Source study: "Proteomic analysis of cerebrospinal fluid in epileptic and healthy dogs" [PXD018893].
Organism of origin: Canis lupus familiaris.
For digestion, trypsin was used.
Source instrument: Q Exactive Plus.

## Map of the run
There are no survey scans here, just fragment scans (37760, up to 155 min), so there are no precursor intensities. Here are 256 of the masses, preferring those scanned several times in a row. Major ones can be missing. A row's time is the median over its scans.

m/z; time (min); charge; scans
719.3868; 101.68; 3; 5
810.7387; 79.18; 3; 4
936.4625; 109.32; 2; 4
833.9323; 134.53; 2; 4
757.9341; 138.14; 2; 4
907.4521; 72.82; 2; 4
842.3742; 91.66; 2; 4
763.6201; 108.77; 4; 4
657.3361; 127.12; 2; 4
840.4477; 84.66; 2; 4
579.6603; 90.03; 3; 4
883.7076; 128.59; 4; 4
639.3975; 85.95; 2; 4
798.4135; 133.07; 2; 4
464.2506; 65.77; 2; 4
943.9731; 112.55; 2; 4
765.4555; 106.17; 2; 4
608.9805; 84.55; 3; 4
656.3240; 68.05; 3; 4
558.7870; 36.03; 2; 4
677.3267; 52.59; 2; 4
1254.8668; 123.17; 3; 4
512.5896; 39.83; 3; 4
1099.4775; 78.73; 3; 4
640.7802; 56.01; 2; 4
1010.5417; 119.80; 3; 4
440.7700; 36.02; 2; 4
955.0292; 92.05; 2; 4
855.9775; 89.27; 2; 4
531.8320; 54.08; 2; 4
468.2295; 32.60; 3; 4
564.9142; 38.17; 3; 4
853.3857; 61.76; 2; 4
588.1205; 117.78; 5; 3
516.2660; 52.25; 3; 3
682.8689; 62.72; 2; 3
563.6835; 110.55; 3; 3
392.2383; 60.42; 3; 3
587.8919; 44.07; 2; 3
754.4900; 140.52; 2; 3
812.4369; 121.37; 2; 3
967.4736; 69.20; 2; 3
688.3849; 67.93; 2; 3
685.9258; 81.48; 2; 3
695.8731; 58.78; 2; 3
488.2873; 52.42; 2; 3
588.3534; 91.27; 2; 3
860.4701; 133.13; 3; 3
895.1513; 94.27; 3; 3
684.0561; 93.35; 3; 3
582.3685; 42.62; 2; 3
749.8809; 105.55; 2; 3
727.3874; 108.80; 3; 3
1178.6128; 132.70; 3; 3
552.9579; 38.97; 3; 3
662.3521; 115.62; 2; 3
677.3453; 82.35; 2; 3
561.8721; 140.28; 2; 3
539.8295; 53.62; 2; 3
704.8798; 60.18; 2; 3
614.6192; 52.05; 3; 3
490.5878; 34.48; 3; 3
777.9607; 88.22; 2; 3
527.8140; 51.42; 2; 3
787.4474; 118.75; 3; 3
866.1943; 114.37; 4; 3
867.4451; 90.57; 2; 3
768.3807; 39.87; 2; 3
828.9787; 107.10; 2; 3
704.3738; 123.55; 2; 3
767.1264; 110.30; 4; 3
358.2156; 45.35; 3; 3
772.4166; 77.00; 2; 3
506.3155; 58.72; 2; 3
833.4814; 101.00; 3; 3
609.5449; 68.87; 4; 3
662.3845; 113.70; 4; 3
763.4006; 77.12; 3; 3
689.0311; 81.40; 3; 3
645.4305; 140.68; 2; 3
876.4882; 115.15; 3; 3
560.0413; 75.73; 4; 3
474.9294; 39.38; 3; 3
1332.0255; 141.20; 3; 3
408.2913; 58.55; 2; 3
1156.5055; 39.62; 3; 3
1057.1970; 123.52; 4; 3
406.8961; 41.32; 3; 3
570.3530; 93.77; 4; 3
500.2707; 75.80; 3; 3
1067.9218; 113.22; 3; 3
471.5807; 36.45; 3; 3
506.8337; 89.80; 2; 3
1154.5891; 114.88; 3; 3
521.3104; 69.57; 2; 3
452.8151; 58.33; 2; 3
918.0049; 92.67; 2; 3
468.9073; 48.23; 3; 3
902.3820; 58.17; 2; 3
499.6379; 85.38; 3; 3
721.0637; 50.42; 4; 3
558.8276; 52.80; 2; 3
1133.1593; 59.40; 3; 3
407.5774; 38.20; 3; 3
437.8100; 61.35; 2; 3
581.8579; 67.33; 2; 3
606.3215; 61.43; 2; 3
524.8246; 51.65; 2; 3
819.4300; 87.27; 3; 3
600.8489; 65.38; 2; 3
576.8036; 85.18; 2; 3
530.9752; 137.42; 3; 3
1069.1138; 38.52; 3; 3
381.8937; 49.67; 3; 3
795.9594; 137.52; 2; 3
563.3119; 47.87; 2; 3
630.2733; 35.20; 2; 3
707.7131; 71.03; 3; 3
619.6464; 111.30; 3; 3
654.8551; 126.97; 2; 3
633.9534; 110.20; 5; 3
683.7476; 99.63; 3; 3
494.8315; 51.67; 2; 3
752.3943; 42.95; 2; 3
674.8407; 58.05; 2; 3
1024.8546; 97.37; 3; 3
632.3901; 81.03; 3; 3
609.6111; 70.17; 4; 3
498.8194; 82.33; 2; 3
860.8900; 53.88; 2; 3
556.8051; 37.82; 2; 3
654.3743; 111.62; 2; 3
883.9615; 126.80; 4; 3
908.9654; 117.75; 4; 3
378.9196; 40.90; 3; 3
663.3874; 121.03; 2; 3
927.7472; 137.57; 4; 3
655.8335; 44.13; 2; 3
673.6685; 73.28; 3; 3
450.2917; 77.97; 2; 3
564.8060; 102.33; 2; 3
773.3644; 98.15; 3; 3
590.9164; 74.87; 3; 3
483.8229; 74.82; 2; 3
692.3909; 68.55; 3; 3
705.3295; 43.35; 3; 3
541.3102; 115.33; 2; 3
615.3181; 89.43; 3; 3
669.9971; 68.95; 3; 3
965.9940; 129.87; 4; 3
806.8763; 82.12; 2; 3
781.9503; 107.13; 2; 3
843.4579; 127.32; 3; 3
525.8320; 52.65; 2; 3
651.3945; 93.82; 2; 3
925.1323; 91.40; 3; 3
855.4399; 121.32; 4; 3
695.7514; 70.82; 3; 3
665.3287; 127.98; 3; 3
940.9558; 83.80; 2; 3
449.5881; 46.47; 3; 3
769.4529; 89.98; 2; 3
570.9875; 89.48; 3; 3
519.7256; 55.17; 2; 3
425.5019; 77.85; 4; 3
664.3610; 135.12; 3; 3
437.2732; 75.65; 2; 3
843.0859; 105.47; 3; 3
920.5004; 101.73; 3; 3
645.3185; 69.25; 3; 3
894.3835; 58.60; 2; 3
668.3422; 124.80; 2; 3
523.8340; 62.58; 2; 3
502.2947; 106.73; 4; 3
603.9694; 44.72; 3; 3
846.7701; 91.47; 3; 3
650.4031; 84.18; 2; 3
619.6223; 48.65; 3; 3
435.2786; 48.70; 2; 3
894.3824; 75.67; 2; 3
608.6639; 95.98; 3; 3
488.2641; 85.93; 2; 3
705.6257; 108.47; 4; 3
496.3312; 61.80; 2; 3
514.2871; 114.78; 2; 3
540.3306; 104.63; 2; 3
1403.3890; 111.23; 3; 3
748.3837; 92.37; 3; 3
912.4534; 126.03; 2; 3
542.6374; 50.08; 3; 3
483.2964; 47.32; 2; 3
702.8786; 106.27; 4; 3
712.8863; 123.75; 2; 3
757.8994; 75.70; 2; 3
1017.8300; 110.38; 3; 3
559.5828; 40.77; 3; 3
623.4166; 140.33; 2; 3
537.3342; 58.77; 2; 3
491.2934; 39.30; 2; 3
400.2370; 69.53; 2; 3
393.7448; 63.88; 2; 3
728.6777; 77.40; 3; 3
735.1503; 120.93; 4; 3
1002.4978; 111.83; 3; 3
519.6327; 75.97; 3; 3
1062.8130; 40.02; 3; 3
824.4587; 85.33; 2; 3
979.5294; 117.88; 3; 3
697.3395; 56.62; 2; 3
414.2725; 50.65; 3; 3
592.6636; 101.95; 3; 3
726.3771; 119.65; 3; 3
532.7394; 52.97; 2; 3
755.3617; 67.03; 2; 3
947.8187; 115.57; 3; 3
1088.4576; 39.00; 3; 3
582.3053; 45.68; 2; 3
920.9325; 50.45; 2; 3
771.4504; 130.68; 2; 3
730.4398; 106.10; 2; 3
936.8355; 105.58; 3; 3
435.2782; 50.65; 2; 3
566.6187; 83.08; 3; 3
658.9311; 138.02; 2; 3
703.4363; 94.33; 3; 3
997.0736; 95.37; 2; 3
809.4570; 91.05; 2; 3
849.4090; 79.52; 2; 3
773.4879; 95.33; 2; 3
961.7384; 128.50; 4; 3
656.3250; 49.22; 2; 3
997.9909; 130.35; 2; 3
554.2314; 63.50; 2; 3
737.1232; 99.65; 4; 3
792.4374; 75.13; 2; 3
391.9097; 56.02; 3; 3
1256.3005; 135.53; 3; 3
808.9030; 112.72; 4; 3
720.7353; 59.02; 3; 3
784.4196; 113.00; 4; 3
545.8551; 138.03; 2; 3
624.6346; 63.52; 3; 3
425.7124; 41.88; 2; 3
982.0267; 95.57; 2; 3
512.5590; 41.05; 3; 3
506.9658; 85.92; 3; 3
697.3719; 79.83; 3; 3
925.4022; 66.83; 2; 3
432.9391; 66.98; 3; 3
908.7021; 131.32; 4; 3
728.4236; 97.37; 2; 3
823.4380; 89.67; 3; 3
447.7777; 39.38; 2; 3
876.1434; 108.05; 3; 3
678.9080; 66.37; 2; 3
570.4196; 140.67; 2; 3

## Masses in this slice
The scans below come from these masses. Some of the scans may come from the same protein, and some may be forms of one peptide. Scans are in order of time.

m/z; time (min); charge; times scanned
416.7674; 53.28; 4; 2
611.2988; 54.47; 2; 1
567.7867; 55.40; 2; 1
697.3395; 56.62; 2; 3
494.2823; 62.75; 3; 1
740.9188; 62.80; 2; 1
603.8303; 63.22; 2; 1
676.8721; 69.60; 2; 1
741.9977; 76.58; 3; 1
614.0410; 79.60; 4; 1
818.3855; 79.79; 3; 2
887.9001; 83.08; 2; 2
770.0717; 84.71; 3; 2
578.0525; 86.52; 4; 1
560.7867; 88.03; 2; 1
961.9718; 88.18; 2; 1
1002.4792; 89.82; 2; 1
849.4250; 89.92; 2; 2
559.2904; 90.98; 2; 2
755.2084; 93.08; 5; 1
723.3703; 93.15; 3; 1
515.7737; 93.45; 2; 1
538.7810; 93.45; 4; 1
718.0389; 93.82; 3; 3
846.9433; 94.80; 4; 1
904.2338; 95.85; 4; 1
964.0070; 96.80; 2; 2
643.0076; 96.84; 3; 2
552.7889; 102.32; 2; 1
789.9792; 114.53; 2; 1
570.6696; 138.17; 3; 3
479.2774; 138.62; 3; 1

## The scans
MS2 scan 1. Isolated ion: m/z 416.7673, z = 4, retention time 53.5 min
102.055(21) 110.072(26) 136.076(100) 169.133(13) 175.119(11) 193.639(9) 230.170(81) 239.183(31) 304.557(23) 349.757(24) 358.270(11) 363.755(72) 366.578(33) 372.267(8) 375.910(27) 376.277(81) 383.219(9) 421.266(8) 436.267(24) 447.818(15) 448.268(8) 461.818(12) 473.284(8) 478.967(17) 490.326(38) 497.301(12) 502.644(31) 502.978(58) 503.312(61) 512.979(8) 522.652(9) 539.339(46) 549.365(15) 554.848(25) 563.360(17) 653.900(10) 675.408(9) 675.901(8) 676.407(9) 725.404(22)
Peptide call: (tmt)-RK(tmt)PVGEYK(tmt)
Reliability: 0.99
Protein: Serotransferrin (INHCA, A0A8C0TKF4)
Peak assignments:
m/z 136.076: imm. Y
m/z 376.277: y1
m/z 230.170: intact tag
m/z 363.755: b2-NH3 2+
m/z 539.339: y2
m/z 490.326: b5-NH3 2+
m/z 375.910: b6 3+
m/z 554.848: b6-NH3 2+
m/z 725.404: y4
m/z 102.055: imm. E
m/z 563.360: b6 2+
m/z 461.818: b4-NH3 2+
m/z 193.639: b1 2+
m/z 372.267: b2 2+

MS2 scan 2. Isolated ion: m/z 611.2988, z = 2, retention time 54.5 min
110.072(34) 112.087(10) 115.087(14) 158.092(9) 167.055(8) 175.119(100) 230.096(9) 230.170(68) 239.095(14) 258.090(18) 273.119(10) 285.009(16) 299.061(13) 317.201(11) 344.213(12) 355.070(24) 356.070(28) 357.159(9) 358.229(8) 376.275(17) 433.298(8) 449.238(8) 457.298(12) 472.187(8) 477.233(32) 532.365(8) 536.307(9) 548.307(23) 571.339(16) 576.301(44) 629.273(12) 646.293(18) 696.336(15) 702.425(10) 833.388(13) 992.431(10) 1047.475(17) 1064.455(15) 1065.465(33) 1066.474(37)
Peptide call: (tmt)-SC(cam)VPC(cam)VDR
Reliability: 0.98
Protein: Serotransferrin (INHCA, A0A8C0TKF4)
Peak assignments:
m/z 175.119: y1
m/z 230.170: intact tag
m/z 576.301: b3
m/z 477.233: b2
m/z 548.307: a3
m/z 646.293: y5
m/z 1047.475: b7
m/z 833.388: b5
m/z 629.273: y5-NH3
m/z 317.201: b1
m/z 112.087: imm. R-NH3
m/z 273.119: y2-NH3
m/z 158.092: y1-NH3
m/z 357.159: internal C(cam)VP
m/z 472.187: internal PC(cam)VD
m/z 449.238: a2

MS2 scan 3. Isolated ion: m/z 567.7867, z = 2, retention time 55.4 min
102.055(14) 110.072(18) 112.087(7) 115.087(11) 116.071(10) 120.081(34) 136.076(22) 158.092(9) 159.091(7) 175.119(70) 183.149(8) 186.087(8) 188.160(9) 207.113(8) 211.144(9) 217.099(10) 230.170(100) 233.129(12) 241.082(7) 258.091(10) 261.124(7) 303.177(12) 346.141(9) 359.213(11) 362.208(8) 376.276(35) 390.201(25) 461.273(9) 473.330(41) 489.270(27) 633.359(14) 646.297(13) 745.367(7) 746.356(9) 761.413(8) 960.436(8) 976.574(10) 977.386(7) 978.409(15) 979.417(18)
Against scan 2, this peptide measures about 87.02 Da lighter. Shared peaks include that scan's y1 and y5. Shifted by that mass: scan 2's b2 to 390.201 (b1 here), b3 to 489.270 (b2 here), b5 to 746.356 (b4 here).
Peptide call: (tmt)-C(cam)VPC(cam)VDR
Reliability: 0.90
Protein: Serotransferrin (INHCA, A0A8C0TKF4)
Peak assignments:
m/z 230.170: intact tag
m/z 175.119: y1
m/z 489.270: b2
m/z 390.201: b1
m/z 646.297: y5
m/z 746.356: b4
m/z 158.092: y1-NH3
m/z 461.273: a2
m/z 362.208: a1
m/z 112.087: imm. R-NH3
m/z 745.367: y6

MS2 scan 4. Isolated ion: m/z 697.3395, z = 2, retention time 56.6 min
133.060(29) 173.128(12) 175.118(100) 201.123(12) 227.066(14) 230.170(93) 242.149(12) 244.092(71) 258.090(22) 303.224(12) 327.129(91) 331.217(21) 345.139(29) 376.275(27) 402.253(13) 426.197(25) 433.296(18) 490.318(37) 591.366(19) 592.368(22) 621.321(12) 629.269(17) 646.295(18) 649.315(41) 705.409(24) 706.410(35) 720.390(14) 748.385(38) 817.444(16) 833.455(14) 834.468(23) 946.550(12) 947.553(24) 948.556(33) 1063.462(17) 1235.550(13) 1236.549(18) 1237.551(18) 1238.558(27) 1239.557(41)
Compared with scan 2, this peptide measures about 172.08 Da heavier. Shared peaks include that scan's y1 and y5. Moved by the same mass: scan 2's b2 to 649.315 (b4 here), b3 to 748.385 (b5 here).
Peptide call: (tmt)-TASC(cam)VPC(cam)VDR
Reliability: 0.99
Protein: Serotransferrin (INHCA, A0A8C0TKF4)
Peak assignments:
m/z 175.118: y1
m/z 230.170: intact tag
m/z 649.315: b4
m/z 748.385: b5
m/z 331.217: b1
m/z 646.295: y5
m/z 629.269: y5-NH3
m/z 1063.462: y9
m/z 720.390: a5
m/z 402.253: b2
m/z 621.321: a4
m/z 303.224: a1

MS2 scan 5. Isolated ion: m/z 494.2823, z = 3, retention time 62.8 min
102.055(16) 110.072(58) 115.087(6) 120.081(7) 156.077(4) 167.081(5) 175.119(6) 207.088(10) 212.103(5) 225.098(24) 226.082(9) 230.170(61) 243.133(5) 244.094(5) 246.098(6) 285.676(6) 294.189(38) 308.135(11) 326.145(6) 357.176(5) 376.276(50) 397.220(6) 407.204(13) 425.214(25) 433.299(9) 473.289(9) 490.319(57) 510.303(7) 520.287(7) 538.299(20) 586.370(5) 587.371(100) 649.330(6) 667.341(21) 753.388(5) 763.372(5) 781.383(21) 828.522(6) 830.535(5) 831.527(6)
Peptide call: HSTVLENLPNK(tmt)
Reliability: 0.99
Protein: Serotransferrin (INHCA, A0A8C0TKF4)
Peak assignments:
m/z 587.371: y3
m/z 230.170: intact tag
m/z 110.072: imm. H
m/z 490.319: y2
m/z 376.276: y1
m/z 294.189: y3 2+
m/z 425.214: b4
m/z 225.098: b2
m/z 667.341: b6
m/z 781.383: b7
m/z 538.299: b5
m/z 102.055: imm. E
m/z 407.204: b4-H2O
m/z 308.135: b3-H2O
m/z 207.088: b2-H2O
m/z 473.289: y2-NH3
m/z 226.082: internal EN-H2O
m/z 520.287: b5-H2O
m/z 510.303: a5
m/z 285.676: y3-NH3 2+
m/z 649.330: b6-H2O
m/z 326.145: b3
m/z 397.220: a4
m/z 763.372: b7-H2O
m/z 753.388: a7
m/z 212.103: internal PN
m/z 243.133: internal LE
m/z 357.176: internal LEN
m/z 244.094: internal EN

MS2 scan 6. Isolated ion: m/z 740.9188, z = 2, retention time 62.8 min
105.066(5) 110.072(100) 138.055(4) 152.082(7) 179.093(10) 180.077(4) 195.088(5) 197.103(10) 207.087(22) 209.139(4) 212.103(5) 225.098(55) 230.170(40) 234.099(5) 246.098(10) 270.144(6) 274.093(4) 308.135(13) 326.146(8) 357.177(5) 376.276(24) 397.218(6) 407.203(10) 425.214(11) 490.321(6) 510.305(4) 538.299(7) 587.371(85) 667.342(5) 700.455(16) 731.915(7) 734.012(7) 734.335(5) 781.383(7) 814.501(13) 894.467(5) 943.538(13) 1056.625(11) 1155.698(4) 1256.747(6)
Same neutral mass as scan 5, in a different charge state and at about the same time. Shared peaks include scan 5's b3, b4, b5, b6, b7, y1, y2 and y3.
Peptide call: HSTVLENLPNK(tmt)
Reliability: 0.99
Protein: Serotransferrin (INHCA, A0A8C0TKF4)
Peak assignments:
m/z 110.072: imm. H
m/z 587.371: y3
m/z 225.098: b2
m/z 230.170: intact tag
m/z 376.276: y1
m/z 207.087: b2-H2O
m/z 700.455: y4
m/z 943.538: y6
m/z 814.501: y5
m/z 308.135: b3-H2O
m/z 1056.625: y7
m/z 425.214: b4
m/z 197.103: a2
m/z 407.203: b4-H2O
m/z 326.146: b3
m/z 781.383: b7
m/z 538.299: b5
m/z 731.915: parent-H2O 2+
m/z 490.321: y2
m/z 1256.747: y9
m/z 397.218: a4
m/z 667.342: b6
m/z 894.467: b8
m/z 212.103: internal PN
m/z 357.177: internal LEN
m/z 1155.698: y8
m/z 510.305: a5

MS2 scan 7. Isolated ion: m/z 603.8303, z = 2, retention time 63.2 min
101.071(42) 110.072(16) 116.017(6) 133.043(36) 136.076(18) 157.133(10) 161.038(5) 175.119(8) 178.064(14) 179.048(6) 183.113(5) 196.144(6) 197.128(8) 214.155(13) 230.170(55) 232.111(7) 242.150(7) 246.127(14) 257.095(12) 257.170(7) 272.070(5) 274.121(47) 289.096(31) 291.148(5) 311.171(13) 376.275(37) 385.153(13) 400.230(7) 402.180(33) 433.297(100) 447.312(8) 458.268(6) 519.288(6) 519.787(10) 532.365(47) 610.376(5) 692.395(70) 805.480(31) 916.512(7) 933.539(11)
Peptide call: LC(cam)QLC(cam)VGK(tmt)
Reliability: 0.99
Protein: Serotransferrin (INHCA, A0A8C0TKF4)
Peak assignments:
m/z 433.297: y2
m/z 692.395: y4
m/z 230.170: intact tag
m/z 532.365: y3
m/z 274.121: b2
m/z 101.071: imm. Q
m/z 376.275: y1
m/z 133.043: imm. C(cam)
m/z 402.180: b3
m/z 289.096: internal C(cam)Q
m/z 805.480: y5
m/z 246.127: a2
m/z 214.155: internal QL-CO
m/z 385.153: b3-NH3
m/z 933.539: y6
m/z 916.512: y6-NH3
m/z 242.150: internal QL

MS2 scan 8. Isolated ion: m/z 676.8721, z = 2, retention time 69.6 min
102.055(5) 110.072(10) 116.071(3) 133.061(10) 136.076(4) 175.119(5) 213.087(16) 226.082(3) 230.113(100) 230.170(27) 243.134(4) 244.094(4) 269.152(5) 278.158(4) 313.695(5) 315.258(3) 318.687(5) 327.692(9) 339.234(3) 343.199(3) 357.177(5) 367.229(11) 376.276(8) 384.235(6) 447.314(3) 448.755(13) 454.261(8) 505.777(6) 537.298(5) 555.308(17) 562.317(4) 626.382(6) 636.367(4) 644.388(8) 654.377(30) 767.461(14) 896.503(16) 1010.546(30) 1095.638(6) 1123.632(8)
Peptide call: (tmt)-HSTVLENLPN
Reliability: 0.99
Protein: Serotransferrin (INHCA, A0A8C0TKF4)
Peak assignments:
m/z 230.113: y2
m/z 1010.546: b7
m/z 654.377: b4
m/z 230.170: intact tag
m/z 555.308: b3
m/z 896.503: b6
m/z 213.087: y2-NH3
m/z 767.461: b5
m/z 448.755: b6 2+
m/z 367.229: b1
m/z 133.061: y1
m/z 110.072: imm. H
m/z 1123.632: b8
m/z 454.261: b2
m/z 626.382: a4
m/z 1095.638: a8
m/z 505.777: b7 2+
m/z 384.235: b5 2+
m/z 537.298: b3-H2O
m/z 102.055: imm. E
m/z 357.177: internal LEN
m/z 636.367: b4-H2O
m/z 243.134: internal LE
m/z 562.317: b8 2+
m/z 244.094: internal EN
m/z 226.082: internal EN-H2O
m/z 343.199: y3
m/z 339.234: a1

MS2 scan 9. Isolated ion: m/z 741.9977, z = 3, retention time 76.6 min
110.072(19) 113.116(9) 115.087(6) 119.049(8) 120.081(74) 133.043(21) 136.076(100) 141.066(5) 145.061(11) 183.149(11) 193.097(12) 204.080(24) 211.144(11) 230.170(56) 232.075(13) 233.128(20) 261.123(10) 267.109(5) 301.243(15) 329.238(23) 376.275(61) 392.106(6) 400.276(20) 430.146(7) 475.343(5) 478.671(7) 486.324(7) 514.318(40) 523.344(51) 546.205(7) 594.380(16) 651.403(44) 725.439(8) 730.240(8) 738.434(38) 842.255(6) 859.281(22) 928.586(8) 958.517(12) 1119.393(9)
Peptide call: C(cam)AC(cam)SNHEPYFGYSGAFK(tmt)
Reliability: 0.99
Protein: Serotransferrin (INHCA, A0A8C0TKF4)
Peak assignments:
m/z 136.076: imm. Y
m/z 120.081: imm. F
m/z 376.275: y1
m/z 230.170: intact tag
m/z 523.344: y2
m/z 651.403: y4
m/z 738.434: y5
m/z 204.080: a2
m/z 859.281: b7
m/z 133.043: a1
m/z 233.128: internal PY-CO
m/z 110.072: imm. H
m/z 594.380: y3
m/z 232.075: b2
m/z 958.517: y7
m/z 145.061: internal SG
m/z 261.123: internal PY
m/z 1119.393: b9
m/z 730.240: b6
m/z 478.671: b8 2+
m/z 430.146: b7 2+
m/z 392.106: b3
m/z 842.255: b7-NH3
m/z 267.109: internal HE

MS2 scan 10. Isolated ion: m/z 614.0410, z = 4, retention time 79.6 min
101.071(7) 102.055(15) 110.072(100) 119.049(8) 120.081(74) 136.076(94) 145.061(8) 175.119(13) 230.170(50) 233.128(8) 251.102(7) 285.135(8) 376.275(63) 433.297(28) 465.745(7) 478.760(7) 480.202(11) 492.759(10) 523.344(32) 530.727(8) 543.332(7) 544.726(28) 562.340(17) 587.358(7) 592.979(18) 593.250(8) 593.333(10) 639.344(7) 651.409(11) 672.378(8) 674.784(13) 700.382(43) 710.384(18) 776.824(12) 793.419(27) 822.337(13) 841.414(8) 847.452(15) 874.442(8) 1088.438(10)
Relative to scan 9, the neutral mass is about 229.16 Da heavier. The peaks in common include scan 9's y1, y2 and y4. Shifted by that mass, divided by the ion's charge: scan 9's b7 to 1088.438, b7 2+ to 544.726, b8 2+ to 593.250.
Peptide call: (tmt)-C(cam)AC(cam)SNHEPYFGYSGAFK(tmt)
Reliability: 0.99
Protein: Serotransferrin (INHCA, A0A8C0TKF4)
Peak assignments:
m/z 110.072: imm. H
m/z 136.076: imm. Y
m/z 120.081: imm. F
m/z 376.275: y1
m/z 230.170: intact tag
m/z 523.344: y2
m/z 544.726: b7 2+
m/z 102.055: imm. E
m/z 674.784: b9 2+
m/z 822.337: b5
m/z 776.824: b11 2+
m/z 651.409: y4
m/z 480.202: b6 2+
m/z 1088.438: b7
m/z 593.250: b8 2+
m/z 145.061: internal SG
m/z 251.102: internal YS
Looks chimeric with: (tmt)-GLGQDFHM(ox)ATLYSR (3+, m/z 614.31): y1 175.119, y5 639.344, b5 700.382, y6 710.384, b6 847.452

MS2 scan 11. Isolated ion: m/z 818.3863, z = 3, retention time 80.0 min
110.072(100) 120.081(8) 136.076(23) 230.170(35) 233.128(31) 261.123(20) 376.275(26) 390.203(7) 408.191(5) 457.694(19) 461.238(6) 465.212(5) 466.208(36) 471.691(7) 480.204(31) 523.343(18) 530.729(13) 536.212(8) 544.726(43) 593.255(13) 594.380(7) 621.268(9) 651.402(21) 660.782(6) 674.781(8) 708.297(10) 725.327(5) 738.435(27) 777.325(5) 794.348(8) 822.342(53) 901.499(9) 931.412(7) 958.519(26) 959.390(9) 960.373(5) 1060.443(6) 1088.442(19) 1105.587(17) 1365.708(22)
The same neutral mass as scan 10, in a different charge state and at about the same time. Shared peaks include scan 10's b6 2+, b7, b7 2+, b8 2+, b9 2+, y1, y2 and y4.
Peptide call: (tmt)-C(cam)AC(cam)SNHEPYFGYSGAFK(tmt)
Reliability: 0.99
Protein: Serotransferrin (INHCA, A0A8C0TKF4)
Peak assignments:
m/z 110.072: imm. H
m/z 822.342: b5
m/z 544.726: b7 2+
m/z 230.170: intact tag
m/z 233.128: internal PY-CO
m/z 480.204: b6 2+
m/z 738.435: y5
m/z 958.519: y7
m/z 376.275: y1
m/z 136.076: imm. Y
m/z 1365.708: y10
m/z 651.402: y4
m/z 261.123: internal PY
m/z 1088.442: b7
m/z 523.343: y2
m/z 1105.587: y8
m/z 593.255: b8 2+
m/z 708.297: b4
m/z 901.499: y6
m/z 621.268: b3
m/z 120.081: imm. F
m/z 536.212: b7-NH3 2+
m/z 794.348: a5
m/z 674.781: b9 2+
m/z 390.203: b1
m/z 471.691: b6-NH3 2+
m/z 594.380: y3
m/z 1060.443: a7
m/z 461.238: b2
m/z 408.191: internal PYF
m/z 465.212: internal PYFG

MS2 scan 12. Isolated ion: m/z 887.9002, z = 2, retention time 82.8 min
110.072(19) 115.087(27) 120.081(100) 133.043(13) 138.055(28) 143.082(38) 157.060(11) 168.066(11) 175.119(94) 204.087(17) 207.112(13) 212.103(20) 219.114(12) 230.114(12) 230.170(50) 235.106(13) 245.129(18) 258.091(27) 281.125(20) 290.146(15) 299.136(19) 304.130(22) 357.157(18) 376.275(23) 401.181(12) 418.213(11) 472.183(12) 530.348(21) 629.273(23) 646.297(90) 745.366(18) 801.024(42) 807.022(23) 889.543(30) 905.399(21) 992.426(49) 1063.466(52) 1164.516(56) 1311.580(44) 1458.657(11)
Compared with scan 4, the neutral mass is about 381.12 Da heavier. Shared peaks include that scan's y1, y5 and y9.
Peptide call: AASSFFTASC(cam)VPC(cam)VDR
Reliability: 0.99
Protein: Serotransferrin (INHCA, A0A8C0TKF4)
Peak assignments:
m/z 120.081: imm. F
m/z 175.119: y1
m/z 646.297: y5
m/z 1164.516: y10
m/z 1063.466: y9
m/z 992.426: y8
m/z 1311.580: y11
m/z 143.082: b2
m/z 115.087: a2
m/z 258.091: internal PC(cam)
m/z 629.273: y5-NH3
m/z 905.399: y7
m/z 212.103: b3-H2O
m/z 299.136: b4-H2O
m/z 745.366: y6
m/z 357.157: internal C(cam)VP
m/z 290.146: y2
m/z 235.106: internal SF
m/z 133.043: imm. C(cam)
m/z 207.112: internal SF-CO
m/z 230.114: b3
m/z 472.183: internal PC(cam)VD
m/z 1458.657: y12

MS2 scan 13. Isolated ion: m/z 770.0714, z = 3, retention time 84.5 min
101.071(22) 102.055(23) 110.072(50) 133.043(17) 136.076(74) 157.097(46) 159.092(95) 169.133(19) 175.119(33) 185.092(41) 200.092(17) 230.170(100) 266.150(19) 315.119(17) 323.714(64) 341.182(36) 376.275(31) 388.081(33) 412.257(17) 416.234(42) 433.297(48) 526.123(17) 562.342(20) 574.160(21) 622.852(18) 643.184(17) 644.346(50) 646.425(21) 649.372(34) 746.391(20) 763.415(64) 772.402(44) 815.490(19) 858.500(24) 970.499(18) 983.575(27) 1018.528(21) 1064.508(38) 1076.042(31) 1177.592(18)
Peptide call: (tmt)-ADLDQYELLC(cam)PDNK(tmt)R
Reliability: 0.99
Protein: Serotransferrin (INHCA, A0A8C0TKF4)
Peak assignments:
m/z 230.170: intact tag
m/z 136.076: imm. Y
m/z 323.714: y3 2+
m/z 644.346: b4
m/z 772.402: b5
m/z 416.234: b2
m/z 1064.508: b7
m/z 175.119: y1
m/z 858.500: y5
m/z 102.055: imm. E
m/z 101.071: imm. Q
m/z 1018.528: y6
m/z 646.425: y3
m/z 1177.592: b8
m/z 622.852: y8 2+
m/z 133.043: imm. C(cam)

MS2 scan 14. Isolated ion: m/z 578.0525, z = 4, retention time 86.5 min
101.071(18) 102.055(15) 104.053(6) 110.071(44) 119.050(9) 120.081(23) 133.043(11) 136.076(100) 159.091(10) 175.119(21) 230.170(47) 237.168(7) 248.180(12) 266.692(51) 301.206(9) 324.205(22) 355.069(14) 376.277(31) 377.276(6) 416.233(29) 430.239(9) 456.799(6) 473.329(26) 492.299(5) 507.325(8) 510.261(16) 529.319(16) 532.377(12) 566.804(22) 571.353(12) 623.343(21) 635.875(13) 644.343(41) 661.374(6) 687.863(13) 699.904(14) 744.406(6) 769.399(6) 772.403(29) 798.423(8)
Relative to scan 13, this peptide measures about 0.99 Da heavier. Shared peaks include that scan's b2, b4, b5 and y1. Moved by the same mass, divided by the ion's charge: that scan's y3 2+ to 324.205, y8 2+ to 623.343.
Peptide call: (tmt)-ADLDQYELLC(cam)PDN(deam)K(tmt)R
Reliability: 0.99
Protein: Serotransferrin (INHCA, A0A8C0TKF4)
Peak assignments:
m/z 136.076: imm. Y
m/z 266.692: y2 2+
m/z 230.170: intact tag
m/z 644.343: b4
m/z 416.233: b2
m/z 772.403: b5
m/z 566.804: y7 2+
m/z 324.205: y3 2+
m/z 175.119: y1
m/z 623.343: y8 2+
m/z 101.071: imm. Q
m/z 510.261: y6 2+
m/z 529.319: b3
m/z 102.055: imm. E
m/z 687.863: y9 2+
m/z 532.377: y2
m/z 133.043: imm. C(cam)
m/z 430.239: y5 2+
m/z 301.206: b1
m/z 744.406: a5
m/z 769.399: y10 2+

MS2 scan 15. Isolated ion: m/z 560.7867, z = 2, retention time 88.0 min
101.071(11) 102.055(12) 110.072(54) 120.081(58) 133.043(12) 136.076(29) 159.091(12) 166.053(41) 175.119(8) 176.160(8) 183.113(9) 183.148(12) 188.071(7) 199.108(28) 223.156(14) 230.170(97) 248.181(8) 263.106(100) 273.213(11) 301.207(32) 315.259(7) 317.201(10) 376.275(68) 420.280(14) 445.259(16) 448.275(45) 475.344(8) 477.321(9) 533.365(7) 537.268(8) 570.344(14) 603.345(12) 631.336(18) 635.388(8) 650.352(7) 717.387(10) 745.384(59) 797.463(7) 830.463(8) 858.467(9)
Peptide call: (tmt)-SAGWNIPM(ox)
Reliability: 0.99
Protein: Serotransferrin (INHCA, A0A8C0TKF4)
Peak assignments:
m/z 263.106: y2
m/z 230.170: intact tag
m/z 745.384: b5
m/z 166.053: y1
m/z 199.108: y2-CH4SO
m/z 631.336: b4
m/z 445.259: b3
m/z 603.345: a4
m/z 159.091: imm. W
m/z 102.055: y1-CH4SO
m/z 717.387: a5
m/z 317.201: b1
m/z 858.467: b6

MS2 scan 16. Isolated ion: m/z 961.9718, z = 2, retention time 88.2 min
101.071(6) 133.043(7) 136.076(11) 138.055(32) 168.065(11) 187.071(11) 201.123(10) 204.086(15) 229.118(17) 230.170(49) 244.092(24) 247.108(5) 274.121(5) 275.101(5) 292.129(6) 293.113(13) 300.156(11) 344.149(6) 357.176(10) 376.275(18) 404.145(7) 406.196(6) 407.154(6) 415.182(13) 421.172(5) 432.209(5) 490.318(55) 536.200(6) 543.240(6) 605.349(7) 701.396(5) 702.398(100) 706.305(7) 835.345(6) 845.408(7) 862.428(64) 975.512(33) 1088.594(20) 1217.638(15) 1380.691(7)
Peptide call: ADLDQYELLC(cam)PDNK(tmt)
Reliability: 0.99
Protein: Serotransferrin (INHCA, A0A8C0TKF4)
Peak assignments:
m/z 702.398: y4
m/z 862.428: y5
m/z 490.318: y2
m/z 230.170: intact tag
m/z 975.512: y6
m/z 244.092: internal DQ
m/z 1088.594: y7
m/z 376.275: y1
m/z 229.118: internal DL
m/z 1217.638: y8
m/z 415.182: b4
m/z 293.113: internal YE
m/z 136.076: imm. Y
m/z 300.156: b3
m/z 187.071: b2
m/z 357.176: internal LDQ
m/z 201.123: internal DL-CO
m/z 605.349: y3
m/z 1380.691: y9
m/z 845.408: y5-NH3
m/z 706.305: b6
m/z 133.043: imm. C(cam)
m/z 407.154: internal DQY
m/z 536.200: internal DQYE
m/z 292.129: internal QY
m/z 406.196: internal YEL
m/z 101.071: imm. Q
m/z 543.240: b5
m/z 835.345: b7
m/z 275.101: internal YE-H2O
m/z 421.172: internal QYE
m/z 274.121: internal LC(cam)

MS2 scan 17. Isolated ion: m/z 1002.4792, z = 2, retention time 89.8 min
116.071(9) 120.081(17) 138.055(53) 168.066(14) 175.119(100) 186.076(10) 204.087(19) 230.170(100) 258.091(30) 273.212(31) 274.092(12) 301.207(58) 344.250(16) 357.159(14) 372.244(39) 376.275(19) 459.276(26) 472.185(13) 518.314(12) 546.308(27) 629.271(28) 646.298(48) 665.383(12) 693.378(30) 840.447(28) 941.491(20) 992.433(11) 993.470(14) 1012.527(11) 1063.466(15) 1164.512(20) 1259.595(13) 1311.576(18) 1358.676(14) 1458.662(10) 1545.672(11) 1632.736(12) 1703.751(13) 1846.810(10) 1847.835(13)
Against scan 12, this peptide measures about 229.16 Da heavier. Recurring here: scan 12's y1, y5, y8, y9, y10, y11 and y12. Shifted by that mass: scan 12's b2 to 372.244, b3 to 459.276.
Peptide call: (tmt)-AASSFFTASC(cam)VPC(cam)VDR
Reliability: 0.99
Protein: Serotransferrin (INHCA, A0A8C0TKF4)
Peak assignments:
m/z 175.119: y1
m/z 230.170: intact tag
m/z 301.207: b1
m/z 646.298: y5
m/z 372.244: b2
m/z 273.212: a1
m/z 693.378: b5
m/z 258.091: internal PC(cam)
m/z 629.271: y5-NH3
m/z 840.447: b6
m/z 546.308: b4
m/z 459.276: b3
m/z 1164.512: y10
m/z 941.491: b7
m/z 1311.576: y11
m/z 120.081: imm. F
m/z 344.250: a2
m/z 1063.466: y9
m/z 993.470: parent-H2O 2+
m/z 1358.676: b11
m/z 357.159: internal C(cam)VP
m/z 1259.595: b10
m/z 1703.751: y15
m/z 472.185: internal PC(cam)VD
m/z 665.383: a5
m/z 518.314: a4
m/z 992.433: y8
m/z 1012.527: b8
m/z 1545.672: y13
m/z 1458.662: y12

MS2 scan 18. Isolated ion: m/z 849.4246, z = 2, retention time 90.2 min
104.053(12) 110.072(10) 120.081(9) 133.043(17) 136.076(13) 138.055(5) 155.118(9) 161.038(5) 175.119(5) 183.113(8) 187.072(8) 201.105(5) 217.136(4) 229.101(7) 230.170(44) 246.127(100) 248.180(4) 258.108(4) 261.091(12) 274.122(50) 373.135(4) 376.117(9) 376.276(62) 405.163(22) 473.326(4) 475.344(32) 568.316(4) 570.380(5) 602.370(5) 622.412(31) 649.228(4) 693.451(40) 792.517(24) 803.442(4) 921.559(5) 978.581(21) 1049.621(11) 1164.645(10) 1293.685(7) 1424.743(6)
Peptide call: C(cam)LMEDAGEVAFVK(tmt)
Reliability: 0.99
Protein: Serotransferrin (INHCA, A0A8C0TKF4)
Peak assignments:
m/z 246.127: a2
m/z 376.276: y1
m/z 274.122: b2
m/z 230.170: intact tag
m/z 693.451: y4
m/z 475.344: y2
m/z 622.412: y3
m/z 792.517: y5
m/z 405.163: b3
m/z 978.581: y7
m/z 133.043: a1
m/z 104.053: imm. M
m/z 261.091: internal ME
m/z 1049.621: y8
m/z 1164.645: y9
m/z 120.081: imm. F
m/z 376.117: internal MED
m/z 187.072: internal DA
m/z 1293.685: y10
m/z 921.559: y6
m/z 649.228: b5
m/z 373.135: internal EDAG
m/z 258.108: internal AGE

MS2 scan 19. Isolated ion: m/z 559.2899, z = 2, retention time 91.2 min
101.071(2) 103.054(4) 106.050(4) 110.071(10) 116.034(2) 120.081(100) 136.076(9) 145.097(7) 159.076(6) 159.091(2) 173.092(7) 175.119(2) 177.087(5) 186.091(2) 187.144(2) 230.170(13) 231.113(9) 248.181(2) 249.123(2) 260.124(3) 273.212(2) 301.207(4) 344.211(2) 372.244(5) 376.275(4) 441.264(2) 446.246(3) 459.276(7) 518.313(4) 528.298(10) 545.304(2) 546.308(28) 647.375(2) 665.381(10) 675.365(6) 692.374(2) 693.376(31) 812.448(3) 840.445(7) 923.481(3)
Against scan 17, the neutral mass is about 886.38 Da lighter. Shared peaks include scan 17's b1, b2, b3, b4, b5 and b6. Moved by the same mass: that scan's y8 to 106.050 (y1 here), y9 to 177.087 (y2 here).
Peptide call: (tmt)-AASSFFTAS
Reliability: 0.99
Protein: Serotransferrin (INHCA, A0A8C0TKF4)
Peak assignments:
m/z 120.081: imm. F
m/z 693.376: b5
m/z 546.308: b4
m/z 230.170: intact tag
m/z 665.381: a5
m/z 528.298: b4-H2O
m/z 231.113: internal FT-H2O
m/z 459.276: b3
m/z 145.097: internal TA-CO
m/z 840.445: b6
m/z 173.092: internal TA
m/z 159.076: y2-H2O
m/z 675.365: b5-H2O
m/z 372.244: b2
m/z 177.087: y2
m/z 301.207: b1
m/z 518.313: a4
m/z 106.050: y1
m/z 812.448: a6
m/z 260.124: y3-H2O
m/z 923.481: b7-H2O
m/z 249.123: internal FT
m/z 441.264: b3-H2O
m/z 273.212: a1

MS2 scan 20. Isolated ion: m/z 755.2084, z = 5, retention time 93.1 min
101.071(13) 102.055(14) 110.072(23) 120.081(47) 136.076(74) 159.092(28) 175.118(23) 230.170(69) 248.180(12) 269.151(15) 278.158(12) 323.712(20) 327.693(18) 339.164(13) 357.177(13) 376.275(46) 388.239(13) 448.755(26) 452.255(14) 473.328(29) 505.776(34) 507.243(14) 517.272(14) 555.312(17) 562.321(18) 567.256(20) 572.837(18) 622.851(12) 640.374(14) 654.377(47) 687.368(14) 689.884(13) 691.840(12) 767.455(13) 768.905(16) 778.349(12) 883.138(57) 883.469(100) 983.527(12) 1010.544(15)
Peptide call: (tmt)-HSTVLENLPNK(tmt)ADLDQYELLC(cam)PDNK(tmt)R as its M+2 isotope
Reliability: 0.60
Close rivals: (tmt)-HSTVLENLPN(deam)K(tmt)ADLDQYELLC(cam)PDNK(tmt)R as its M+1 isotope (confidence 0.20); (tmt)-HSTVLENLPNK(tmt)ADLDQ(deam)YELLC(cam)PDNK(tmt)R as its M+1 isotope (confidence 0.05)
The 1 Da shift has two readings: isotope or deamidation.
Protein: Serotransferrin (INHCA, A0A8C0TKF4)
Peak assignments, taking the likeliest candidate:
m/z 883.469: y18 3+ isotope
m/z 136.076: imm. Y
m/z 230.170: intact tag
m/z 883.138: y18 3+
m/z 654.377: b4
m/z 505.776: b7 2+
m/z 448.755: b6 2+
m/z 110.072: imm. H
m/z 175.118: y1
m/z 323.712: y3 2+
m/z 327.693: b4 2+
m/z 562.321: b8 2+
m/z 555.312: b3
m/z 768.905: y10 2+
m/z 1010.544: b7
m/z 269.151: b3-H2O 2+
m/z 687.368: y9 2+
m/z 102.055: imm. E
m/z 767.455: b5
m/z 101.071: imm. Q
m/z 339.164: internal LEN-H2O
m/z 357.177: internal LEN
m/z 278.158: b3 2+
m/z 622.851: y8 2+

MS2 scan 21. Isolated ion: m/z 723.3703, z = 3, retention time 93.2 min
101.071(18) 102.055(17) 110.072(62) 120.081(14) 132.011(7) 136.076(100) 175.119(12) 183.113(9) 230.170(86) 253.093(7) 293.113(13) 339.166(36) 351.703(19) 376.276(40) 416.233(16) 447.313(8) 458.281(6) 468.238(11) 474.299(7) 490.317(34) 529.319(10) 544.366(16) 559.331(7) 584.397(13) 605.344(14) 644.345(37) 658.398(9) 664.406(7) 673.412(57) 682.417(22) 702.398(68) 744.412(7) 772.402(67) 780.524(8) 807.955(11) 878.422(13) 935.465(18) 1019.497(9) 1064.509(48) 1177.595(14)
Peptide call: (tmt)-ADLDQYELLC(cam)P(ox)DNK(tmt)
Reliability: 0.40
Protein: Serotransferrin (INHCA, A0A8C0TKF4), if the peptide is right
Peak assignments:
m/z 136.076: imm. Y
m/z 230.170: intact tag
m/z 772.402: b5
m/z 1064.509: b7
m/z 376.276: y1
m/z 644.345: b4
m/z 490.317: y2
m/z 935.465: b6
m/z 101.071: imm. Q
m/z 102.055: imm. E
m/z 416.233: b2
m/z 1177.595: b8
m/z 605.344: y3
m/z 293.113: internal YE
m/z 878.422: y5
m/z 529.319: b3
m/z 744.412: a5

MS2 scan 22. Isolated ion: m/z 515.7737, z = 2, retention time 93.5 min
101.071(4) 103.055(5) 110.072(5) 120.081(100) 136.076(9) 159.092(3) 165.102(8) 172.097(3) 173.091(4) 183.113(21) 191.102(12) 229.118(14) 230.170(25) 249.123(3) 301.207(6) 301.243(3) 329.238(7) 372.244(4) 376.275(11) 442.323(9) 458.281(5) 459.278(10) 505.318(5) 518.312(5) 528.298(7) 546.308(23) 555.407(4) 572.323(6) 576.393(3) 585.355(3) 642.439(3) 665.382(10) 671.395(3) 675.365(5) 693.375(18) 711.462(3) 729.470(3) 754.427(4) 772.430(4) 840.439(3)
Against scan 19, this peptide measures about 87.03 Da lighter. The peaks in common include scan 19's b1, b2, b3, b4, b5 and b6.
Peptide call: (tmt)-AASSFFTA
Reliability: 0.99
Protein: Serotransferrin (INHCA, A0A8C0TKF4)
Peak assignments:
m/z 120.081: imm. F
m/z 230.170: intact tag
m/z 546.308: b4
m/z 693.375: b5
m/z 191.102: y2
m/z 665.382: a5
m/z 459.278: b3
m/z 528.298: b4-H2O
m/z 301.207: b1
m/z 675.365: b5-H2O
m/z 518.312: a4
m/z 372.244: b2
m/z 173.091: y2-H2O
m/z 840.439: b6
m/z 249.123: internal FT

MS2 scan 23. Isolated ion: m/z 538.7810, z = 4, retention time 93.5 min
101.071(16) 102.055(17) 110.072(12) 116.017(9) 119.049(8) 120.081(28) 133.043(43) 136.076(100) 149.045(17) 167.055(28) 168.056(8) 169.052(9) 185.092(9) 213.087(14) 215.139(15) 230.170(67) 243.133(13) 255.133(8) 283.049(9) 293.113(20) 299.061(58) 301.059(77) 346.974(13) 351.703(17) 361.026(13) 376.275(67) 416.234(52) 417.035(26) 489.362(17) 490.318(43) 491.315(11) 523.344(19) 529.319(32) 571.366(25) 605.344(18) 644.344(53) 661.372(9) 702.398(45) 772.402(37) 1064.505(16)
Against scan 16, the neutral mass is about 229.17 Da heavier. Shared peaks include scan 16's y1, y2, y3 and y4. Moved by the same mass: that scan's b2 to 416.234, b3 to 529.319, b4 to 644.344, b5 to 772.402, b7 to 1064.505.
Peptide call: (tmt)-ADLDQYELLC(cam)PDNK(tmt)
Reliability: 0.99
Protein: Serotransferrin (INHCA, A0A8C0TKF4)
Peak assignments:
m/z 136.076: imm. Y
m/z 376.275: y1
m/z 230.170: intact tag
m/z 644.344: b4
m/z 416.234: b2
m/z 702.398: y4
m/z 490.318: y2
m/z 133.043: imm. C(cam)
m/z 772.402: b5
m/z 529.319: b3
m/z 293.113: internal YE
m/z 605.344: y3
m/z 351.703: y4 2+
m/z 102.055: imm. E
m/z 1064.505: b7
m/z 101.071: imm. Q
m/z 215.139: internal EL-CO
m/z 213.087: internal PD
m/z 243.133: internal EL
m/z 185.092: internal PD-CO

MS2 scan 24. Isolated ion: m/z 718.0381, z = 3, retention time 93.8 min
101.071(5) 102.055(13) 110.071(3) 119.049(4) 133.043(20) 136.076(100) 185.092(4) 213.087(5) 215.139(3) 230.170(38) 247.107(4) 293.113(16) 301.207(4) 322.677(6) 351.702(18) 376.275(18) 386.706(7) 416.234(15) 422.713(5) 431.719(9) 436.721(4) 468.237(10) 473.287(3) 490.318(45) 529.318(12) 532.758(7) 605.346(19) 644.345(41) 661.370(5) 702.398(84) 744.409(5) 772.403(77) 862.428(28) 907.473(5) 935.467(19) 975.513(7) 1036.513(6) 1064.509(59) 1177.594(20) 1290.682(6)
The same neutral mass as scan 23, in a different charge state and at about the same time. Shared peaks include that scan's b4, b5, b7, y1, y2, y3, y4 and y4 2+.
Peptide call: (tmt)-ADLDQYELLC(cam)PDNK(tmt)
Reliability: 0.99
Protein: Serotransferrin (INHCA, A0A8C0TKF4)
Peak assignments:
m/z 136.076: imm. Y
m/z 702.398: y4
m/z 772.403: b5
m/z 1064.509: b7
m/z 490.318: y2
m/z 644.345: b4
m/z 230.170: intact tag
m/z 862.428: y5
m/z 133.043: imm. C(cam)
m/z 1177.594: b8
m/z 605.346: y3
m/z 935.467: b6
m/z 351.702: y4 2+
m/z 376.275: y1
m/z 293.113: internal YE
m/z 416.234: b2
m/z 102.055: imm. E
m/z 529.318: b3
m/z 431.719: y5 2+
m/z 975.513: y6
m/z 1290.682: b9
m/z 1036.513: a7
m/z 213.087: internal PD
m/z 422.713: y5-H2O 2+
m/z 907.473: a6
m/z 101.071: imm. Q
m/z 744.409: a5
m/z 185.092: internal PD-CO
m/z 301.207: b1
m/z 473.287: y2-NH3

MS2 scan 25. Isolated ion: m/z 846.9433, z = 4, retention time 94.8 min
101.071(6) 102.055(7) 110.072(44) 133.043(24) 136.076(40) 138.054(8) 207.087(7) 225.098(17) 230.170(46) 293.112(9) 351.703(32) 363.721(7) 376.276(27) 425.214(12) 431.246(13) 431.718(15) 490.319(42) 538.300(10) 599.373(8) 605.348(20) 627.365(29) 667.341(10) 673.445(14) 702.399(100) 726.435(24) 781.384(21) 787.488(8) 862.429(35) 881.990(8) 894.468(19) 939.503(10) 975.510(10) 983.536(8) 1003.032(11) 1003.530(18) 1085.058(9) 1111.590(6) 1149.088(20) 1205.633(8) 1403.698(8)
Compared with scan 23, this peptide measures about 1232.65 Da heavier. Shared peaks include that scan's y1, y2, y3, y4 and y4 2+.
Peptide call: HSTVLENLPNK(tmt)ADLDQYELLC(cam)PDNK(tmt)
Reliability: 0.99
Protein: Serotransferrin (INHCA, A0A8C0TKF4)
Peak assignments:
m/z 702.399: y4
m/z 230.170: intact tag
m/z 110.072: imm. H
m/z 490.319: y2
m/z 136.076: imm. Y
m/z 862.429: y5
m/z 351.703: y4 2+
m/z 376.276: y1
m/z 133.043: imm. C(cam)
m/z 781.384: b7
m/z 1149.088: b18 2+
m/z 605.348: y3
m/z 894.468: b8
m/z 1003.530: b16 2+ isotope
m/z 225.098: b2
m/z 431.718: y5 2+
m/z 425.214: b4
m/z 1003.032: b16 2+
m/z 667.341: b6
m/z 538.300: b5
m/z 975.510: y6
m/z 293.112: internal YE
m/z 1205.633: b19 2+
m/z 102.055: imm. E
m/z 207.087: b2-H2O
m/z 101.071: imm. Q

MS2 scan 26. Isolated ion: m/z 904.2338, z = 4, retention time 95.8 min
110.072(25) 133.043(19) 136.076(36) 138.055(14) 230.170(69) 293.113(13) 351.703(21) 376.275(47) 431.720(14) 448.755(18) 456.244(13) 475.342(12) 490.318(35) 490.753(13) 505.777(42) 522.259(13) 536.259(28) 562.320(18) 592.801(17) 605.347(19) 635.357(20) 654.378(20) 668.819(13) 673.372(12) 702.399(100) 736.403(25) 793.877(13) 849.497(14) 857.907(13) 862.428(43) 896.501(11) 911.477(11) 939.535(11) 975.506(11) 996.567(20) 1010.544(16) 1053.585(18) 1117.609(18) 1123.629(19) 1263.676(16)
Relative to scan 25, this peptide measures about 229.16 Da heavier. The peaks in common include scan 25's y1, y2, y3, y4, y4 2+, y5, y5 2+ and y6. Moved by the same mass, divided by the ion's charge: that scan's b4 to 654.378, b6 to 896.501, b7 to 1010.544, b8 to 1123.629, b16 2+ to 1117.609.
Peptide call: (tmt)-HSTVLENLPNK(tmt)ADLDQYELLC(cam)PDNK(tmt)
Reliability: 0.99
Protein: Serotransferrin (INHCA, A0A8C0TKF4)
Peak assignments:
m/z 702.399: y4
m/z 230.170: intact tag
m/z 376.275: y1
m/z 862.428: y5
m/z 505.777: b7 2+
m/z 136.076: imm. Y
m/z 490.318: y2
m/z 110.072: imm. H
m/z 351.703: y4 2+
m/z 654.378: b4
m/z 605.347: y3
m/z 133.043: imm. C(cam)
m/z 1123.629: b8
m/z 1117.609: b16 2+
m/z 562.320: b8 2+
m/z 1053.585: b15 2+
m/z 448.755: b6 2+
m/z 1010.544: b7
m/z 1263.676: b18 2+
m/z 431.720: y5 2+
m/z 293.113: internal YE
m/z 456.244: internal VLEN
m/z 975.506: y6
m/z 896.501: b6
m/z 939.535: b13 2+
Looks chimeric with: (tmt)-LQSDTHC(cam)LWTDQFLTGSDK(tmt) (3+, m/z 904.12): y4 635.357, b4 673.372, y5 736.403, b6 911.477

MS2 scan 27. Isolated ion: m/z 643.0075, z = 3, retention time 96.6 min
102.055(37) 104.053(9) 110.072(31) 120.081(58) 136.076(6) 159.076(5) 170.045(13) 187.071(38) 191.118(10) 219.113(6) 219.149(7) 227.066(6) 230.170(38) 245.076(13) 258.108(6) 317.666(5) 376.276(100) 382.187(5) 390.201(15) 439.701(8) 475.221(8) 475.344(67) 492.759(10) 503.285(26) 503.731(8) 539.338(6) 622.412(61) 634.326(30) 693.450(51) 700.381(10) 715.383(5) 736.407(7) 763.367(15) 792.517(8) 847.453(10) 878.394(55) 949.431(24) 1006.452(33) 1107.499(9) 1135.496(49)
Compared with scan 18, this peptide measures about 229.17 Da heavier. The peaks in common include scan 18's y1, y2, y3, y4 and y5. Moved by the same mass: that scan's b2 to 503.285, b3 to 634.326, b5 to 878.394.
Peptide call: (tmt)-C(cam)LMEDAGEVAFVK(tmt)
Reliability: 0.99
Protein: Serotransferrin (INHCA, A0A8C0TKF4)
Peak assignments:
m/z 376.276: y1
m/z 475.344: y2
m/z 622.412: y3
m/z 120.081: imm. F
m/z 878.394: b5
m/z 693.450: y4
m/z 1135.496: b8
m/z 187.071: internal DA
m/z 230.170: intact tag
m/z 102.055: imm. E
m/z 1006.452: b7
m/z 634.326: b3
m/z 503.285: b2
m/z 949.431: b6
m/z 763.367: b4
m/z 390.201: b1
m/z 245.076: internal ED
m/z 191.118: internal AF-CO
m/z 1107.499: a8
m/z 104.053: imm. M
m/z 792.517: y5
m/z 258.108: internal AGE
m/z 227.066: internal ED-H2O
m/z 219.113: internal AF
m/z 159.076: internal DA-CO

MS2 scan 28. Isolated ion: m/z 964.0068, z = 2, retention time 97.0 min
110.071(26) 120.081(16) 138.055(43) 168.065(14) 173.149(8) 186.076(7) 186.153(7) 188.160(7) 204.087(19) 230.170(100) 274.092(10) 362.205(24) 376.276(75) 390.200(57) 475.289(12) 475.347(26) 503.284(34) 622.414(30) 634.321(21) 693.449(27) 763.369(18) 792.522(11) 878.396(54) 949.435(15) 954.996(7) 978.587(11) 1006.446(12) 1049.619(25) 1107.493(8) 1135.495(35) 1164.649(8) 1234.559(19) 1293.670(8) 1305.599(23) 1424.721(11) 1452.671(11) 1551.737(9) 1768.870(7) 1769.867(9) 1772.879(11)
The same neutral mass as scan 27, in a different charge state and at about the same time. Shared peaks include scan 27's b6, b7, b8, y1, y2, y3, y4 and y5.
Peptide call: (tmt)-C(cam)LMEDAGEVAFVK(tmt)
Reliability: 0.99
Protein: Serotransferrin (INHCA, A0A8C0TKF4)
Peak assignments:
m/z 230.170: intact tag
m/z 376.276: y1
m/z 390.200: b1
m/z 878.396: b5
m/z 1135.495: b8
m/z 503.284: b2
m/z 622.414: y3
m/z 693.449: y4
m/z 475.347: y2
m/z 1049.619: y8
m/z 362.205: a1
m/z 1305.599: b10
m/z 634.321: b3
m/z 1234.559: b9
m/z 763.369: b4
m/z 120.081: imm. F
m/z 949.435: b6
m/z 475.289: a2
m/z 1006.446: b7
m/z 792.522: y5
m/z 978.587: y7
m/z 1452.671: b11
m/z 1424.721: y11
m/z 1551.737: b12
m/z 1107.493: a8
m/z 1164.649: y9
m/z 954.996: parent-H2O 2+

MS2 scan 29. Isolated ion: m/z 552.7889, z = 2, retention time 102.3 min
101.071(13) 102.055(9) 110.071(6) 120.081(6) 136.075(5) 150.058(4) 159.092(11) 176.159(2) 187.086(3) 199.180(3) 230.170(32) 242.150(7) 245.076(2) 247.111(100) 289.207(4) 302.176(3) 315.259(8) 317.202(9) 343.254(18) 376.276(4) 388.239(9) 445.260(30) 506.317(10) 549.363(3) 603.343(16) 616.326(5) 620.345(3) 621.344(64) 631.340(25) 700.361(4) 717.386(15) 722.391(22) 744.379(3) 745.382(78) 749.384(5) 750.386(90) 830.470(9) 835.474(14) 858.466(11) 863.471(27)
Compared with scan 15, this peptide measures about 16.00 Da lighter. Shared peaks include scan 15's b1, b3, b4, b5 and b6. Moved by the same mass: that scan's y1 to 150.058, y2 to 247.111.
Peptide call: (tmt)-SAGWNIPM
Reliability: 0.99
Protein: Serotransferrin (INHCA, A0A8C0TKF4)
Peak assignments:
m/z 247.111: y2
m/z 745.382: b5
m/z 230.170: intact tag
m/z 445.260: b3
m/z 631.340: b4
m/z 603.343: a4
m/z 717.386: a5
m/z 858.466: b6
m/z 159.092: imm. W
m/z 317.202: b1
m/z 388.239: b2
m/z 830.470: a6
m/z 150.058: y1
m/z 289.207: a1

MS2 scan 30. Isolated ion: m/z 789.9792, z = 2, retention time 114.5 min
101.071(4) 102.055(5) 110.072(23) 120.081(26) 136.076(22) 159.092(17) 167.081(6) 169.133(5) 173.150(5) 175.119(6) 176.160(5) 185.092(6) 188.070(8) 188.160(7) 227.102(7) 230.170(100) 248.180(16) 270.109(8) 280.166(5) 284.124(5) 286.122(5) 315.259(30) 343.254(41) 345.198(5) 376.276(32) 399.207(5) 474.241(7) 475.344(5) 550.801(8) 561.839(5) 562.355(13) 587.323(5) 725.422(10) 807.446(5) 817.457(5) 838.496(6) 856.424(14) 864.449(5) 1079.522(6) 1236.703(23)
Peptide call: (tmt)-IPMGLLYWK(tmt)
Reliability: 0.99
Protein: Serotransferrin (INHCA, A0A8C0TKF4)
Peak assignments:
m/z 230.170: intact tag
m/z 343.254: b1
m/z 376.276: y1
m/z 315.259: a1
m/z 1236.703: y8
m/z 136.076: imm. Y
m/z 159.092: imm. W
m/z 562.355: y2
m/z 725.422: y3
m/z 838.496: y4
m/z 286.122: internal PMG
m/z 399.207: internal PMGL

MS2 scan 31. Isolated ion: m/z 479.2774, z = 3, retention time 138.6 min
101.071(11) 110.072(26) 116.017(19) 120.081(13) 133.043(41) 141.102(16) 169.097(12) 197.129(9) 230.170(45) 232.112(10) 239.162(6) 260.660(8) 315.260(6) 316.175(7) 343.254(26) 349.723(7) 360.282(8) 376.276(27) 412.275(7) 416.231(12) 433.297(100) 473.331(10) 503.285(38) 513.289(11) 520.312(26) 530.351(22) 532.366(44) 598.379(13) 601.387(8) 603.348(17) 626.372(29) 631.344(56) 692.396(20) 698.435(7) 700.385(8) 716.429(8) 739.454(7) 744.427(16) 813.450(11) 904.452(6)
Compared with scan 7, the neutral mass is about 229.16 Da heavier. Shared peaks include that scan's y1, y2, y3 and y4. Shifted by that mass: that scan's b2 to 503.285, b3 to 631.344.
Peptide call: (tmt)-LC(cam)QLC(cam)VGK(tmt)
Reliability: 0.99
Protein: Serotransferrin (INHCA, A0A8C0TKF4)
Peak assignments:
m/z 433.297: y2
m/z 631.344: b3
m/z 230.170: intact tag
m/z 532.366: y3
m/z 133.043: imm. C(cam)
m/z 503.285: b2
m/z 376.276: y1
m/z 343.254: b1
m/z 692.396: y4
m/z 603.348: a3
m/z 744.427: b4
m/z 101.071: imm. Q
m/z 716.429: a4
m/z 315.260: a1
m/z 904.452: b5

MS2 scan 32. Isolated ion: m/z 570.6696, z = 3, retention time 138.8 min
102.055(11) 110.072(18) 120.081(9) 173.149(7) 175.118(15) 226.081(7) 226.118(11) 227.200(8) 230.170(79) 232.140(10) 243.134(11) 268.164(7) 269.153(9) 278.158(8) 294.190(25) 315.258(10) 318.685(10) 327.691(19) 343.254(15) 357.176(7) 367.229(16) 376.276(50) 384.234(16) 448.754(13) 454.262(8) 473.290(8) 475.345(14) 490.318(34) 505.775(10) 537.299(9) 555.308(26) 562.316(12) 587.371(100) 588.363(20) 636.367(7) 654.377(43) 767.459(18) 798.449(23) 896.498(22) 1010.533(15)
Against scan 5, this peptide measures about 229.16 Da heavier. Recurring here: scan 5's y1, y2, y3 and y3 2+. Moved by the same mass: scan 5's b2 to 454.262, b3 to 555.308, b4 to 654.377, b5 to 767.459, b6 to 896.498.
Peptide call: (tmt)-HSTVLENLPNK(tmt)
Reliability: 0.99
Protein: Serotransferrin (INHCA, A0A8C0TKF4)
Peak assignments:
m/z 587.371: y3
m/z 230.170: intact tag
m/z 376.276: y1
m/z 654.377: b4
m/z 490.318: y2
m/z 555.308: b3
m/z 294.190: y3 2+
m/z 896.498: b6
m/z 327.691: b4 2+
m/z 767.459: b5
m/z 110.072: imm. H
m/z 384.234: b5 2+
m/z 367.229: b1
m/z 1010.533: b7
m/z 448.754: b6 2+
m/z 562.316: b8 2+
m/z 243.134: internal LE
m/z 102.055: imm. E
m/z 505.775: b7 2+
m/z 318.685: b4-H2O 2+
m/z 537.299: b3-H2O
m/z 269.153: b3-H2O 2+
m/z 473.290: y2-NH3
m/z 454.262: b2
m/z 278.158: b3 2+
m/z 357.176: internal LEN
m/z 636.367: b4-H2O

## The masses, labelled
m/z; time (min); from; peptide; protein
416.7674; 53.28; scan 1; (tmt)-RK(tmt)PVGEYK(tmt); INHCA
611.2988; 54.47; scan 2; (tmt)-SC(cam)VPC(cam)VDR; INHCA
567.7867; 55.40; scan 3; (tmt)-C(cam)VPC(cam)VDR; INHCA
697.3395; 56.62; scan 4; (tmt)-TASC(cam)VPC(cam)VDR; INHCA
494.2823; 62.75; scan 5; HSTVLENLPNK(tmt); INHCA
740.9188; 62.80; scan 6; HSTVLENLPNK(tmt); INHCA
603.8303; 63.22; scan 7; LC(cam)QLC(cam)VGK(tmt); INHCA
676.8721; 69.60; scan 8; (tmt)-HSTVLENLPN; INHCA
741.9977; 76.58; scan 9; C(cam)AC(cam)SNHEPYFGYSGAFK(tmt); INHCA
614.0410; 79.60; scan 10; (tmt)-C(cam)AC(cam)SNHEPYFGYSGAFK(tmt); INHCA
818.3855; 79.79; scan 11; (tmt)-C(cam)AC(cam)SNHEPYFGYSGAFK(tmt); INHCA
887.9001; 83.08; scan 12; AASSFFTASC(cam)VPC(cam)VDR; INHCA
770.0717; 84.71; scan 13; (tmt)-ADLDQYELLC(cam)PDNK(tmt)R; INHCA
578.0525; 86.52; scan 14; (tmt)-ADLDQYELLC(cam)PDN(deam)K(tmt)R; INHCA
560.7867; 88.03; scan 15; (tmt)-SAGWNIPM(ox); INHCA
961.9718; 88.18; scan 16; ADLDQYELLC(cam)PDNK(tmt); INHCA
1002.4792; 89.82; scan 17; (tmt)-AASSFFTASC(cam)VPC(cam)VDR; INHCA
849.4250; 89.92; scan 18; C(cam)LMEDAGEVAFVK(tmt); INHCA
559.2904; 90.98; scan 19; (tmt)-AASSFFTAS; INHCA
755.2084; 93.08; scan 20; (tmt)-HSTVLENLPNK(tmt)ADLDQYELLC(cam)PDNK(tmt)R as its M+2 isotope (uncertain); INHCA
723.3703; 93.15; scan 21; (tmt)-ADLDQYELLC(cam)P(ox)DNK(tmt) (only a guess); INHCA, if the peptide is right
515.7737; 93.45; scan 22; (tmt)-AASSFFTA; INHCA
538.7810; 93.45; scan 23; (tmt)-ADLDQYELLC(cam)PDNK(tmt); INHCA
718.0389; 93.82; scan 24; (tmt)-ADLDQYELLC(cam)PDNK(tmt); INHCA
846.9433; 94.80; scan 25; HSTVLENLPNK(tmt)ADLDQYELLC(cam)PDNK(tmt); INHCA
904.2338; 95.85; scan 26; (tmt)-HSTVLENLPNK(tmt)ADLDQYELLC(cam)PDNK(tmt); INHCA
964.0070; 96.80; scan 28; (tmt)-C(cam)LMEDAGEVAFVK(tmt); INHCA
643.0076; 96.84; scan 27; (tmt)-C(cam)LMEDAGEVAFVK(tmt); INHCA
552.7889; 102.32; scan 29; (tmt)-SAGWNIPM; INHCA
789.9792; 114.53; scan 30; (tmt)-IPMGLLYWK(tmt); INHCA
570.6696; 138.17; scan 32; (tmt)-HSTVLENLPNK(tmt); INHCA
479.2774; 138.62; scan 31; (tmt)-LC(cam)QLC(cam)VGK(tmt); INHCA

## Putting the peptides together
- Scans 1, 2, 3, 4, 5, 6, 7, 8, 9, 10, 11, 12, 13, 14, 15, 16, 17, 18, 19, 20, 22, 23, 24, 25, 26, 27, 28, 29, 30, 31 and 32: 18 peptides of Serotransferrin (INHCA, A0A8C0TKF4). These scans cover residues 193-206, 217-232, 238-245 and 250-312 of its 756 residues. Scan 21 may belong here too.